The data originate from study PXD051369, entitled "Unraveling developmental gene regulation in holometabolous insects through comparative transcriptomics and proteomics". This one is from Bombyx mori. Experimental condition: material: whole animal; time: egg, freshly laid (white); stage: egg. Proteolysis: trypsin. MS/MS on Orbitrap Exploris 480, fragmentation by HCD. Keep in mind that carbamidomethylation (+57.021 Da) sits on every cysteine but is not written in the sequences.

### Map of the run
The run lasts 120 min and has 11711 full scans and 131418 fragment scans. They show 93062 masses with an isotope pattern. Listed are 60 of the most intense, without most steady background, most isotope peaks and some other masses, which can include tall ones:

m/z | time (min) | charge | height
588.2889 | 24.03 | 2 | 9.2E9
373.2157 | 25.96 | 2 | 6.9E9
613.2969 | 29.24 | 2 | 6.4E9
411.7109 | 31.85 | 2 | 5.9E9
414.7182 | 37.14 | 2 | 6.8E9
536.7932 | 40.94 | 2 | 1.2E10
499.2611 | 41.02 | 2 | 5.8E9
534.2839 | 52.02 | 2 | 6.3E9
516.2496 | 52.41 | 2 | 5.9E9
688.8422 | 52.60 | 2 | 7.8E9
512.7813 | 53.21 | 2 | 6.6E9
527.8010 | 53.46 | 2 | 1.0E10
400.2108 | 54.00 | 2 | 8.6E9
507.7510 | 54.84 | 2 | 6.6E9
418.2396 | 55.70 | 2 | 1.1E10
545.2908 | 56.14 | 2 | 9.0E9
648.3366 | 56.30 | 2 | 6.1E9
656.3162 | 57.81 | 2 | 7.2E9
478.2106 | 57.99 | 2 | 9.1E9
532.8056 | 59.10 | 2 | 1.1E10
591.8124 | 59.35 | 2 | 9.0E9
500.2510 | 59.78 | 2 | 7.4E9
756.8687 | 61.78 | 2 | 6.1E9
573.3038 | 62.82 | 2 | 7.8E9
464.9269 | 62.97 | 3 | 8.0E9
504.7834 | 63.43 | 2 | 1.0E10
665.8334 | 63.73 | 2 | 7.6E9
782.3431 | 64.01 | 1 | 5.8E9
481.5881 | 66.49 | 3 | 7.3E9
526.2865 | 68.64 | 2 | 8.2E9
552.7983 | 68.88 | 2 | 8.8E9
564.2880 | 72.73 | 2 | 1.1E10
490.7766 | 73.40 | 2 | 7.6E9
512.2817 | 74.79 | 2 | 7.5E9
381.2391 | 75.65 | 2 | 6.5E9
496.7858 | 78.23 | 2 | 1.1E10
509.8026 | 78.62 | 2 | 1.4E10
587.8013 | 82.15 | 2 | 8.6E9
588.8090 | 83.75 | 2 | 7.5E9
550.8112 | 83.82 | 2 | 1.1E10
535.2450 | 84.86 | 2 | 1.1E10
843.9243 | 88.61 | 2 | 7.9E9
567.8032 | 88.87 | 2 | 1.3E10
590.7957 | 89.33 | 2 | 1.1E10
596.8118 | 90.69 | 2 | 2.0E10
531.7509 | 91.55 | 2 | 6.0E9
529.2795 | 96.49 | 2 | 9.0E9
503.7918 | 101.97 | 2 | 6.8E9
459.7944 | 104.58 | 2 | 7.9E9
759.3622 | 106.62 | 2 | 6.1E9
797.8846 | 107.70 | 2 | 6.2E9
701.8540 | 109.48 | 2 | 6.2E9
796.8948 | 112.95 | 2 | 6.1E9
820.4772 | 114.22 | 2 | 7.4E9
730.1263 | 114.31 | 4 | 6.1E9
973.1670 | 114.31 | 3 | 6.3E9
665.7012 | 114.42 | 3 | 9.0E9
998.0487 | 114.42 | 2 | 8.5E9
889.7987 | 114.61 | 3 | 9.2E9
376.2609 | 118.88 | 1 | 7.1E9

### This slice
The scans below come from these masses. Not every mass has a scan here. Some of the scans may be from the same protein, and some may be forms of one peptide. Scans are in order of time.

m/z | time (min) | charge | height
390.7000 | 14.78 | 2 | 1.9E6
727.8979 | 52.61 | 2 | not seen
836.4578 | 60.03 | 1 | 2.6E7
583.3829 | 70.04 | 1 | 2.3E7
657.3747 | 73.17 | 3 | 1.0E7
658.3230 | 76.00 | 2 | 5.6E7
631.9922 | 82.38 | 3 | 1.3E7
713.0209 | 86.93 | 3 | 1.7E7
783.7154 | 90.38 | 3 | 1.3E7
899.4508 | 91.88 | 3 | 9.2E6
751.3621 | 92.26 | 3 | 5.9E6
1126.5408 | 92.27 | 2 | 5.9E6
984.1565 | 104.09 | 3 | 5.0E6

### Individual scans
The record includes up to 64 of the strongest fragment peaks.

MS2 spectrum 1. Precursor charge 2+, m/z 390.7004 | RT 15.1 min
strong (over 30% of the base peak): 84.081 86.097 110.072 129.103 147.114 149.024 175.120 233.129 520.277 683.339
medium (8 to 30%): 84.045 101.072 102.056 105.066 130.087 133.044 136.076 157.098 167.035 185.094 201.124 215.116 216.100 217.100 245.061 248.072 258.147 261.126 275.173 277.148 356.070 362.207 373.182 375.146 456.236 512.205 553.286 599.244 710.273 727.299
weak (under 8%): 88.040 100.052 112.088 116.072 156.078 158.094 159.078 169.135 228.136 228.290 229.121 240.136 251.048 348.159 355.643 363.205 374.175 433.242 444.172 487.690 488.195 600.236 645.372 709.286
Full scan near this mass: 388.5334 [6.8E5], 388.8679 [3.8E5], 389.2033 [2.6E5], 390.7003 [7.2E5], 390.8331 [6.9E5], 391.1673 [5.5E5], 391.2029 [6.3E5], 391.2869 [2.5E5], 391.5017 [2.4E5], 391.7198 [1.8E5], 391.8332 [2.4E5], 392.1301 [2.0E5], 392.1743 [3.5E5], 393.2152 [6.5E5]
Peak labels: 147.114 = y1 +K | 275.173 = y2 +Q | 362.207 = y3 +S | 433.242 = y4 +A | 520.277 = y5 +S | 683.339 = y6 +Y | 261.126 = b2 +PY | 348.159 = b3 +S | 129.103 = y1-H2O | 130.087 = y1-NH3 | 258.147 = y2-NH3 | 233.129 = a2 | 84.045 = Imm-Q-NH3 | 84.081 = Imm-K-NH3 | 101.072 = Imm-Q | 136.076 = Imm-Y
Best hit: PYSASQK, near certain
Source protein: Vitellogenin (VG, Q27309)

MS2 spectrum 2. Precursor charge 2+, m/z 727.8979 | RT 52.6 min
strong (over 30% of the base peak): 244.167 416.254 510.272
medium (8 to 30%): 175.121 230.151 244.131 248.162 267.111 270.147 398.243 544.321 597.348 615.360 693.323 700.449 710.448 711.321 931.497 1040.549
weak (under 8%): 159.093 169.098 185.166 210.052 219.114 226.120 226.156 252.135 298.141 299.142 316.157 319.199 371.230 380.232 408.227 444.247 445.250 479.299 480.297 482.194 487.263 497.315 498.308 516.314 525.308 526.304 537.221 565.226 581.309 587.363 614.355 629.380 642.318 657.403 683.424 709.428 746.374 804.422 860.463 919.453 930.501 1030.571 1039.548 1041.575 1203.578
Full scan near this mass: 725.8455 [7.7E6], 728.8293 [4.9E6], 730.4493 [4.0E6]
Peak labels: 248.162 = y2 +TK | 319.199 = y3 +A | 416.254 = y4 +P | 746.374 = y7 +SQD | 930.501 = y9 +AI | 244.131 = b2 +KD | 525.308 = b5 +S(-h2o)LV | 709.428 = b7 +AI | 1039.548 = b10 +SQD | 230.151 = y2-H2O | 398.243 = y4-H2O | 642.318 = y6-NH3 | 226.120 = b2-H2O | 408.227 = b4-H2O | 497.315 = a5 | 252.135 = int(PAT-H2O) | 270.147 = int(PAT) | 298.141 = int(DS(-h2o)L) | 371.230 = int(VAIS)
Best hit: KDS(-h2o)LVAISQDPATK, long shot or KD(-h2o)SLVAISQDPATK, long shot
Too few site-determining ions to place the modification firmly.
Source protein: Vitellogenin (VG, Q27309), if the peptide is right

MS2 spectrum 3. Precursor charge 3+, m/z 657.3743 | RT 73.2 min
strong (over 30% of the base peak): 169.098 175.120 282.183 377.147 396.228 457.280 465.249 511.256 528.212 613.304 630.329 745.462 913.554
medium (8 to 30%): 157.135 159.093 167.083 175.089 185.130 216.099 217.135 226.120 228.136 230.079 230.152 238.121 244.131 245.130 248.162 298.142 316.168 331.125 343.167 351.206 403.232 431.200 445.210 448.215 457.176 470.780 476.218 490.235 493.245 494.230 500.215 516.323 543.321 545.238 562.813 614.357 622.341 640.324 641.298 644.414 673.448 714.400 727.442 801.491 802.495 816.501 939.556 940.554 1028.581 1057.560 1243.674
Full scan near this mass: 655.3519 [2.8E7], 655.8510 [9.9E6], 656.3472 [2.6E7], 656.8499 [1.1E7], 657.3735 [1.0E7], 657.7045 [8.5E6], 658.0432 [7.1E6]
Peak labels: 175.120 = y1 +R | 403.232 = y3 +VE | 516.323 = y4 +I | 644.414 = y5 +K | 745.462 = y6 +T | 816.501 = y7 +A | 913.554 = y8 +P | 457.280 = y8++ | 1028.581 = y9 +D | 1243.674 = y11 +SQ | 622.341 = y11++ | 714.400 = y13++ +AI | 244.131 = b2 +KD | 543.321 = b5 +SLV | 614.357 = b6 +A | 727.442 = b7 +I | 1057.560 = b10 +SQD | 226.120 = b2-H2O | 331.125 = int(SQD)
Best hit: KDSLVAISQDPATKIVER, near certain
Source protein: Vitellogenin (VG, Q27309)

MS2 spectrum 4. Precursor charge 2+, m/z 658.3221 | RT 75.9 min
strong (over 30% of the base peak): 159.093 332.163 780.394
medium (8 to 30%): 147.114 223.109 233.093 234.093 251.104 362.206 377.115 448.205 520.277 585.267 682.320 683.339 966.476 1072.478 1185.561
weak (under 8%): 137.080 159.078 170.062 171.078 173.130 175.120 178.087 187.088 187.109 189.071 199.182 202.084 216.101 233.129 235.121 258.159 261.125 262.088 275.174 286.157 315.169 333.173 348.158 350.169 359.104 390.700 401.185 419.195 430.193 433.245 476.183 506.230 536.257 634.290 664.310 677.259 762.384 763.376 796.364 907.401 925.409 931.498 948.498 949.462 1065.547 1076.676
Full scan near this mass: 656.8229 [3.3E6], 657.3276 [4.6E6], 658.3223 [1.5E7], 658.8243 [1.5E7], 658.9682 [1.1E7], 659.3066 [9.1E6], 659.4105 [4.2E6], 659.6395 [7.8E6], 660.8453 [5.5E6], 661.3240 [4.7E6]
Compared with scan 1, this peptide measures about 535.24 Da heavier. Recurring here: that scan's y1, y2, y3, y4, y5 and y6.
Peak labels: 147.114 = y1 +K | 275.174 = y2 +Q | 362.206 = y3 +S | 433.245 = y4 +A | 520.277 = y5 +S | 683.339 = y6 +Y | 780.394 = y7 +P | 390.700 = y7++ | 966.476 = y8 +W | 1065.547 = y9 +V | 251.104 = b2 +YS | 536.257 = b4 +VW | 762.384 = y7-H2O | 233.093 = b2-H2O | 332.163 = b3-H2O | 223.109 = a2 | 159.078 = int(SA) | 187.109 = int(SV) | 216.101 = int(SQ) | 233.129 = int(PY-CO) | 261.125 = int(PY) | 286.157 = int(VW) | 348.158 = int(PYS) | 419.195 = int(PYSA) | 506.230 = int(PYSAS) | 634.290 = int(PYSASQ) | 159.093 = Imm-W
Best hit: YSVWPYSASQK, near certain
Source protein: Vitellogenin (VG, Q27309)

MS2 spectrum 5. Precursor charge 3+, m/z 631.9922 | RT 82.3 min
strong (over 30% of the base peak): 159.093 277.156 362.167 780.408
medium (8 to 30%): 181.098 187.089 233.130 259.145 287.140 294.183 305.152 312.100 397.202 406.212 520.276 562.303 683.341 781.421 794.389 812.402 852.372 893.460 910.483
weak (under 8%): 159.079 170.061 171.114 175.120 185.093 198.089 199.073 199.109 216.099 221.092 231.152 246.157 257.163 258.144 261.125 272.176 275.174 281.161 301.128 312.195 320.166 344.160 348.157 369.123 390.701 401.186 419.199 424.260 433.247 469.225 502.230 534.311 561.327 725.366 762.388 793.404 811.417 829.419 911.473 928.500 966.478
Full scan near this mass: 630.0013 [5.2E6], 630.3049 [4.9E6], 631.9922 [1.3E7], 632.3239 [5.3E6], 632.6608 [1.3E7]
Against scan 4, this peptide measures about 578.33 Da heavier. Shared peaks include scan 4's y2, y4, y5, y6, y7++ and y8. Shifted by that mass: scan 4's b2 to 829.419 (b7 here).
Peak labels: 275.174 = y2 +QK | 433.247 = y4 +AS | 520.276 = y5 +S | 683.341 = y6 +Y | 390.701 = y7++ +P | 966.478 = y8 +W | 829.419 = b7 | 928.500 = b8 +V | 257.163 = y2-H2O | 258.144 = y2-NH3 | 762.388 = y7-H2O | 424.260 = b4-H2O | 561.327 = b5-H2O | 562.303 = b5-NH3 | 281.161 = b5-H2O++ | 725.366 = b6-NH3 | 811.417 = b7-H2O | 812.402 = b7-NH3 | 406.212 = b7-H2O++ | 910.483 = b8-H2O | 911.473 = b8-NH3 | 287.140 = int(ASQ) | 348.157 = int(PYS) | 419.199 = int(PYSA) | 159.093 = Imm-W
Best hit: QTLVHYSVWPYSASQK, very likely
Source protein: Vitellogenin (VG, Q27309)

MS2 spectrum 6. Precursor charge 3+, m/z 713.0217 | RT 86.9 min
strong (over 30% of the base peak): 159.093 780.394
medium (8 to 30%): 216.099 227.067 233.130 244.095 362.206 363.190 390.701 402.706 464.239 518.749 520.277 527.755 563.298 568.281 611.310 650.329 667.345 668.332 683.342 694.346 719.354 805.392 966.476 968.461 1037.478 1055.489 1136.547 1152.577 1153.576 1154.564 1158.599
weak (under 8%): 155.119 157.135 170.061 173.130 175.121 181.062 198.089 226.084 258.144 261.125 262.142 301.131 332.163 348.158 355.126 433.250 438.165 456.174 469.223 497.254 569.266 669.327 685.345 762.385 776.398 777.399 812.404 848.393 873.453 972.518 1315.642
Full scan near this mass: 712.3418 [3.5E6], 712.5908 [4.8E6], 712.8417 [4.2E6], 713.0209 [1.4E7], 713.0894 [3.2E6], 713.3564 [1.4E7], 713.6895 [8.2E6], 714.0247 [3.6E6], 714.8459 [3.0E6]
Relative to scan 5, this peptide measures about 243.09 Da heavier. Shared peaks include scan 5's y5, y6, y7++ and y8.
Peak labels: 362.206 = y3 +SQK | 520.277 = y5 +SA | 683.342 = y6 +Y | 780.394 = y7 +P | 390.701 = y7++ | 966.476 = y8 +W | 1152.577 = y10 +SV | 1315.642 = y11 +Y | 244.095 = b2 +QD | 258.144 = y2-NH3 | 762.385 = y7-H2O | 226.084 = b2-H2O | 227.067 = b2-NH3 | 355.126 = b3-NH3 | 456.174 = b4-NH3 | 568.281 = b5-H2O | 569.266 = b5-NH3 | 667.345 = b6-H2O | 668.332 = b6-NH3 | 805.392 = b7-NH3 | 402.706 = b7-H2O++ | 968.461 = b8-NH3 | 1055.489 = b9-NH3 | 527.755 = b9-H2O++ | 1153.576 = b10-H2O | 1154.564 = b10-NH3 | 719.354 = b12-NH3++ | 216.099 = a2 | 233.130 = int(PY-CO) | 261.125 = int(PY) | 301.131 = int(HY) | 348.158 = int(PYS) | 159.093 = Imm-W
Best hit: QDQTLVHYSVWPYSASQK, near certain
Source protein: Vitellogenin (VG, Q27309)

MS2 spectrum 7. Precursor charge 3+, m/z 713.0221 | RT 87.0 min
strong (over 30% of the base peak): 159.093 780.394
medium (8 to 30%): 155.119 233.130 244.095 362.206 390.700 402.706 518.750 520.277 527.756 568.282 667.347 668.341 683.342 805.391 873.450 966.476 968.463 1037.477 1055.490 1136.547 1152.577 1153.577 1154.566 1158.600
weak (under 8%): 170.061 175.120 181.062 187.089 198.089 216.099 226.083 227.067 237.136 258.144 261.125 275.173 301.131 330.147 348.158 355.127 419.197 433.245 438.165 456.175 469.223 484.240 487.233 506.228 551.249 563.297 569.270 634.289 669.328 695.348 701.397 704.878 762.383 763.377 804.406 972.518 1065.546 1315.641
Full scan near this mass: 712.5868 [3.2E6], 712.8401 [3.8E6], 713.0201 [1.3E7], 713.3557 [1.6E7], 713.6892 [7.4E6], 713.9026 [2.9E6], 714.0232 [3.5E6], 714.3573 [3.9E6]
The same precursor as scan 6 and at about the same time. Shared peaks include that scan's y3, y5, y6, y7, y7++, y8, y10 and y11.
Peak labels: 275.173 = y2 +QK | 362.206 = y3 +S | 433.245 = y4 +A | 520.277 = y5 +S | 683.342 = y6 +Y | 780.394 = y7 +P | 390.700 = y7++ | 966.476 = y8 +W | 1065.546 = y9 +V | 1152.577 = y10 +S | 1315.641 = y11 +Y | 244.095 = b2 +QD | 258.144 = y2-NH3 | 762.383 = y7-H2O | 226.083 = b2-H2O | 227.067 = b2-NH3 | 355.127 = b3-NH3 | 456.175 = b4-NH3 | 568.282 = b5-H2O | 667.347 = b6-H2O | 804.406 = b7-H2O | 805.391 = b7-NH3 | 402.706 = b7-H2O++ | 968.463 = b8-NH3 | 484.240 = b8-H2O++ | 1055.490 = b9-NH3 | 527.756 = b9-H2O++ | 1153.577 = b10-H2O | 1154.566 = b10-NH3 | 216.099 = a2 | 233.130 = int(PY-CO) | 237.136 = int(VH) | 261.125 = int(PY) | 301.131 = int(HY) | 330.147 = int(PYS-H2O) | 348.158 = int(PYS) | 419.197 = int(PYSA) | 487.233 = int(VHYS) | 506.228 = int(PYSAS) | 634.289 = int(PYSASQ) | 159.093 = Imm-W
Best hit: QDQTLVHYSVWPYSASQK, near certain
Source protein: Vitellogenin (VG, Q27309)

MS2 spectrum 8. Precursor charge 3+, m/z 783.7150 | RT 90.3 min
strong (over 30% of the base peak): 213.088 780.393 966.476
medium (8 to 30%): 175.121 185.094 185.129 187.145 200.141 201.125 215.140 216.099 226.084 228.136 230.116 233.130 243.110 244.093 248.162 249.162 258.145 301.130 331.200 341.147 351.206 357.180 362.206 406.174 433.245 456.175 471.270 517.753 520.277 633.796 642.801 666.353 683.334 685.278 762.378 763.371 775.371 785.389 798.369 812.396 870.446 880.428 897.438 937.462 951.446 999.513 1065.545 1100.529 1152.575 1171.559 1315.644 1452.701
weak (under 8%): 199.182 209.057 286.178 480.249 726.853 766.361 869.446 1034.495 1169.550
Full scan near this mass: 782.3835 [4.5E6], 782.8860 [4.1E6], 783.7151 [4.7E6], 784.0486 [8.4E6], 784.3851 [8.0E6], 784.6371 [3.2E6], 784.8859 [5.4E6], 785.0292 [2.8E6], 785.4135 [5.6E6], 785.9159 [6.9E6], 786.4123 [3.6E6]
Against scan 7, this peptide measures about 212.08 Da heavier. The peaks in common include scan 7's y4, y5, y6, y7, y8, y9, y10 and y11. Shifted by that mass: that scan's b2 to 456.175 (b4 here).
Peak labels: 362.206 = y3 +SQK | 433.245 = y4 +A | 520.277 = y5 +S | 683.334 = y6 +Y | 780.393 = y7 +P | 966.476 = y8 +W | 1065.545 = y9 +V | 1152.575 = y10 +S | 1315.644 = y11 +Y | 1452.701 = y12 +H | 726.853 = y12++ | 213.088 = b2 +PD | 341.147 = b3 +Q | 456.175 = b4 +D | 685.278 = b6 +QT | 798.369 = b7 +L | 897.438 = b8 +V | 1034.495 = b9 +H | 517.753 = b9++ | 642.801 = b11++ +YS | 258.145 = y2-NH3 | 762.378 = y7-H2O | 763.371 = y7-NH3 | 633.796 = b11-H2O++ | 185.094 = a2 | 869.446 = a8 | 187.145 = int(TL-CO) | 215.140 = int(TL) | 216.099 = int(SQ) | 230.116 = int(QT) | 244.093 = int(DQ) | 301.130 = int(HY)
Best hit: PDQDQTLVHYSVWPYSASQK, near certain
Source protein: Vitellogenin (VG, Q27309)

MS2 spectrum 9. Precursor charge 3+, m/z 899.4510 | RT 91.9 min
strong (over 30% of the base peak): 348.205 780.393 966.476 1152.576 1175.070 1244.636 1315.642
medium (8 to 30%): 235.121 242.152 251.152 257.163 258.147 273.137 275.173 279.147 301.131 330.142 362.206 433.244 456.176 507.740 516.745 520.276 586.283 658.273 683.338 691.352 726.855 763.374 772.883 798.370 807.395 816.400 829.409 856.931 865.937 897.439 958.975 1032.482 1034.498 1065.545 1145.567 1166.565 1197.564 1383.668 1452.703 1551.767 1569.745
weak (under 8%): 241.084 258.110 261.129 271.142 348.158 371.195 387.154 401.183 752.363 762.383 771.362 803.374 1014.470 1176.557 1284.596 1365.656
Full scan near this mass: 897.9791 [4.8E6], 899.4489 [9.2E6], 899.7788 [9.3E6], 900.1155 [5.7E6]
Compared with scan 8, this peptide measures about 347.21 Da heavier. Recurring here: scan 8's y6, y7, y8, y9, y10, y11, y12 and y12++. Moved by the same mass, divided by the ion's charge: scan 8's b4 to 803.374 (b7 here), b6 to 1032.482 (b9 here), b7 to 1145.567 (b10 here), b8 to 1244.636 (b11 here), b9++ to 691.352 (b12++ here).
Peak labels: 275.173 = y2 +QK | 362.206 = y3 +S | 433.244 = y4 +A | 520.276 = y5 +S | 683.338 = y6 +Y | 780.393 = y7 +P | 966.476 = y8 +W | 1065.545 = y9 +V | 1152.576 = y10 +S | 1315.642 = y11 +Y | 1452.703 = y12 +H | 726.855 = y12++ | 1551.767 = y13 +V | 1175.070 = y20++ | 348.205 = b3 +PLH | 803.374 = b7 | 1032.482 = b9 +QT | 516.745 = b9++ | 1145.567 = b10 +L | 1244.636 = b11 +V | 691.352 = b12++ +H | 772.883 = b13++ +Y | 816.400 = b14++ +S | 865.937 = b15++ +V | 958.975 = b16++ +W | 257.163 = y2-H2O | 258.147 = y2-NH3 | 762.383 = y7-H2O | 763.374 = y7-NH3 | 1166.565 = y20-NH3++ | 1014.470 = b9-H2O | 507.740 = b9-H2O++ | 807.395 = b14-H2O++ | 856.931 = b15-H2O++ | 235.121 = int(HP) | 251.152 = int(LH) | 273.137 = int(HY-CO) | 301.131 = int(HY) | 348.158 = int(PYS) | 456.176 = int(PDQD)
Best hit: PLHPDQDQTLVHYSVWPYSASQK, near certain
Source protein: Vitellogenin (VG, Q27309)

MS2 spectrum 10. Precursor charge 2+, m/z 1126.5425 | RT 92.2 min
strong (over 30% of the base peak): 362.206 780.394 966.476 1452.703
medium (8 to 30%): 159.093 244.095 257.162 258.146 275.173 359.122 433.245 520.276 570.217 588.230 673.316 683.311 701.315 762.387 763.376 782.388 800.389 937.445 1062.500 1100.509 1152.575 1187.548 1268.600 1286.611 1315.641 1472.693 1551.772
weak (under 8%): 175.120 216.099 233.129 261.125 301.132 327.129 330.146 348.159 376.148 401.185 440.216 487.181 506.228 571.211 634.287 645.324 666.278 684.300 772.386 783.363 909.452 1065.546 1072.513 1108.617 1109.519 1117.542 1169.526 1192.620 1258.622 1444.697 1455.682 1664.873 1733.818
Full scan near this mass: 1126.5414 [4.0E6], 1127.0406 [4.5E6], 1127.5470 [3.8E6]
Compared with scan 8, this peptide measures about 97.05 Da lighter. Shared peaks include that scan's y4, y5, y7, y8, y9, y10, y11 and y12. Shifted by that mass: that scan's b3 to 244.095 (b2 here), b4 to 359.122 (b3 here), b6 to 588.230 (b5 here), b7 to 701.315 (b6 here), b8 to 800.389 (b7 here).
Peak labels: 275.173 = y2 +QK | 362.206 = y3 +S | 433.245 = y4 +A | 520.276 = y5 +S | 780.394 = y7 +PY | 966.476 = y8 +W | 1065.546 = y9 +V | 1152.575 = y10 +S | 1315.641 = y11 +Y | 1452.703 = y12 +H | 1551.772 = y13 +V | 244.095 = b2 +DQ | 359.122 = b3 +D | 487.181 = b4 +Q | 588.230 = b5 +T | 701.315 = b6 +L | 800.389 = b7 +V | 937.445 = b8 +H | 1100.509 = b9 +Y | 1187.548 = b10 +S | 1286.611 = b11 +V | 1472.693 = b12 +W | 257.162 = y2-H2O | 258.146 = y2-NH3 | 762.387 = y7-H2O | 570.217 = b5-H2O | 683.311 = b6-H2O | 783.363 = b7-NH3 | 1169.526 = b10-H2O | 1268.600 = b11-H2O | 216.099 = a2 | 673.316 = a6 | 772.386 = a7 | 909.452 = a8 | 1072.513 = a9 | 1258.622 = a11 | 1444.697 = a12 | 1117.542 = precursor-H2O++ | 233.129 = int(PY-CO) | 261.125 = int(PY) | 301.132 = int(HY) | 330.146 = int(PYS-H2O) | 348.159 = int(PYS) | 506.228 = int(PYSAS) | 634.287 = int(PYSASQ) | 159.093 = Imm-W
Best hit: DQDQTLVHYSVWPYSASQK, near certain
Source protein: Vitellogenin (VG, Q27309)

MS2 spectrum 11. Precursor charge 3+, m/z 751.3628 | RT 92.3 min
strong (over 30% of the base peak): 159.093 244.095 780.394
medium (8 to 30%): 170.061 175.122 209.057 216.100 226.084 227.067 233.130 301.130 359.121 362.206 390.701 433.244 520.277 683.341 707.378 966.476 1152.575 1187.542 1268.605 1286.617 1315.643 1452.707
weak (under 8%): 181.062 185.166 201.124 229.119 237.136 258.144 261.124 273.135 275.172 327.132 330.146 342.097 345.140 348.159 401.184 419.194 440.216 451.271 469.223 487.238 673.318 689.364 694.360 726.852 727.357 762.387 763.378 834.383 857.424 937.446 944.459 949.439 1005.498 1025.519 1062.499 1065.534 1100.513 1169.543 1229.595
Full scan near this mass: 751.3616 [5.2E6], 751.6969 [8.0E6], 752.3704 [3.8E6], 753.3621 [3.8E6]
Same neutral mass as scan 10, at another charge and at about the same time. The peaks in common include scan 10's y4, y5, y7, y8, y9, y10, y11 and y12.
Peak labels: 275.172 = y2 +QK | 362.206 = y3 +S | 433.244 = y4 +A | 520.277 = y5 +S | 683.341 = y6 +Y | 780.394 = y7 +P | 390.701 = y7++ | 966.476 = y8 +W | 1065.534 = y9 +V | 1152.575 = y10 +S | 1315.643 = y11 +Y | 1452.707 = y12 +H | 726.852 = y12++ | 244.095 = b2 +DQ | 359.121 = b3 +D | 937.446 = b8 | 469.223 = b8++ | 1100.513 = b9 +Y | 1187.542 = b10 +S | 1286.617 = b11 +V | 258.144 = y2-NH3 | 762.387 = y7-H2O | 226.084 = b2-H2O | 227.067 = b2-NH3 | 342.097 = b3-NH3 | 1268.605 = b11-H2O | 216.100 = a2 | 233.130 = int(PY-CO) | 237.136 = int(VH) | 261.124 = int(PY) | 273.135 = int(HY-CO) | 301.130 = int(HY) | 330.146 = int(PYS-H2O) | 348.159 = int(PYS) | 419.194 = int(PYSA) | 451.271 = int(TLVH) | 159.093 = Imm-W | 727.357 = y12++ iso1
Best hit: DQDQTLVHYSVWPYSASQK, near certain
Source protein: Vitellogenin (VG, Q27309)

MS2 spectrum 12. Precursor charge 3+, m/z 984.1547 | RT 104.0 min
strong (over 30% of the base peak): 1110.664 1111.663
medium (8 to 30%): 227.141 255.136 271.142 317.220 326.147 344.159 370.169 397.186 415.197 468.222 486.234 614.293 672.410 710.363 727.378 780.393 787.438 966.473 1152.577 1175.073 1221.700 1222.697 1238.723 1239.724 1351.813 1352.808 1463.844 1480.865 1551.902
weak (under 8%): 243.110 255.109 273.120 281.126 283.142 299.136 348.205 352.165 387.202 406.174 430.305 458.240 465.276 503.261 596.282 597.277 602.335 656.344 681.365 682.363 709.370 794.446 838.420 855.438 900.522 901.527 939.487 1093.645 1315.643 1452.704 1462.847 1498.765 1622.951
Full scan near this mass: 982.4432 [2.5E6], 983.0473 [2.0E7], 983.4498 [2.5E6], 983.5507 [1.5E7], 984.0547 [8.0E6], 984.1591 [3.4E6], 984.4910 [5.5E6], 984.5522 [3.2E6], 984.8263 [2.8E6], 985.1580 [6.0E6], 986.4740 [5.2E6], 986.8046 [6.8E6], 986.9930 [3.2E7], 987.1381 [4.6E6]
Peak labels: 780.393 = y7 | 966.473 = y8 +W | 1152.577 = y10 +SV | 1315.643 = y11 +Y | 1452.704 = y12 +H | 1175.073 = y20++ | 255.136 = b2 +(+26)-VE | 465.276 = b4 +PL | 602.335 = b5 +H | 1498.765 = b13 | 227.141 = a2
Best hit: (+26)-VEPLHPDQDQTLVHYSVWPYSASQK, toss-up
Source protein: Vitellogenin (VG, Q27309), if the peptide is right

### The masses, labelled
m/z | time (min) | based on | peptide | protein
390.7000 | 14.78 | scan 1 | PYSASQK | VG
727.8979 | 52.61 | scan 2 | KDS(-h2o)LVAISQDPATK (only a guess) | VG, if the peptide is right
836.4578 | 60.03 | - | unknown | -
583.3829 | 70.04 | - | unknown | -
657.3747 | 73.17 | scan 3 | KDSLVAISQDPATKIVER | VG
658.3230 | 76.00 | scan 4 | YSVWPYSASQK | VG
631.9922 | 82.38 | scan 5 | QTLVHYSVWPYSASQK | VG
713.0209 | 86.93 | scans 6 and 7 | QDQTLVHYSVWPYSASQK | VG
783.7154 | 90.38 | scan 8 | PDQDQTLVHYSVWPYSASQK | VG
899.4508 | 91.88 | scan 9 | PLHPDQDQTLVHYSVWPYSASQK | VG
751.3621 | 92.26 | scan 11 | DQDQTLVHYSVWPYSASQK | VG
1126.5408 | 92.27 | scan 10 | DQDQTLVHYSVWPYSASQK | VG
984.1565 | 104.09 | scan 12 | (+26)-VEPLHPDQDQTLVHYSVWPYSASQK (only a guess) | VG, if the peptide is right

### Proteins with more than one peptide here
- Scans 1, 3, 4, 5, 6, 7, 8, 9, 10 and 11: 8 peptides of Vitellogenin (VG, Q27309). These scans cover residues 1035-1075 of its 1782 residues. Scans 2 and 12 may belong here too.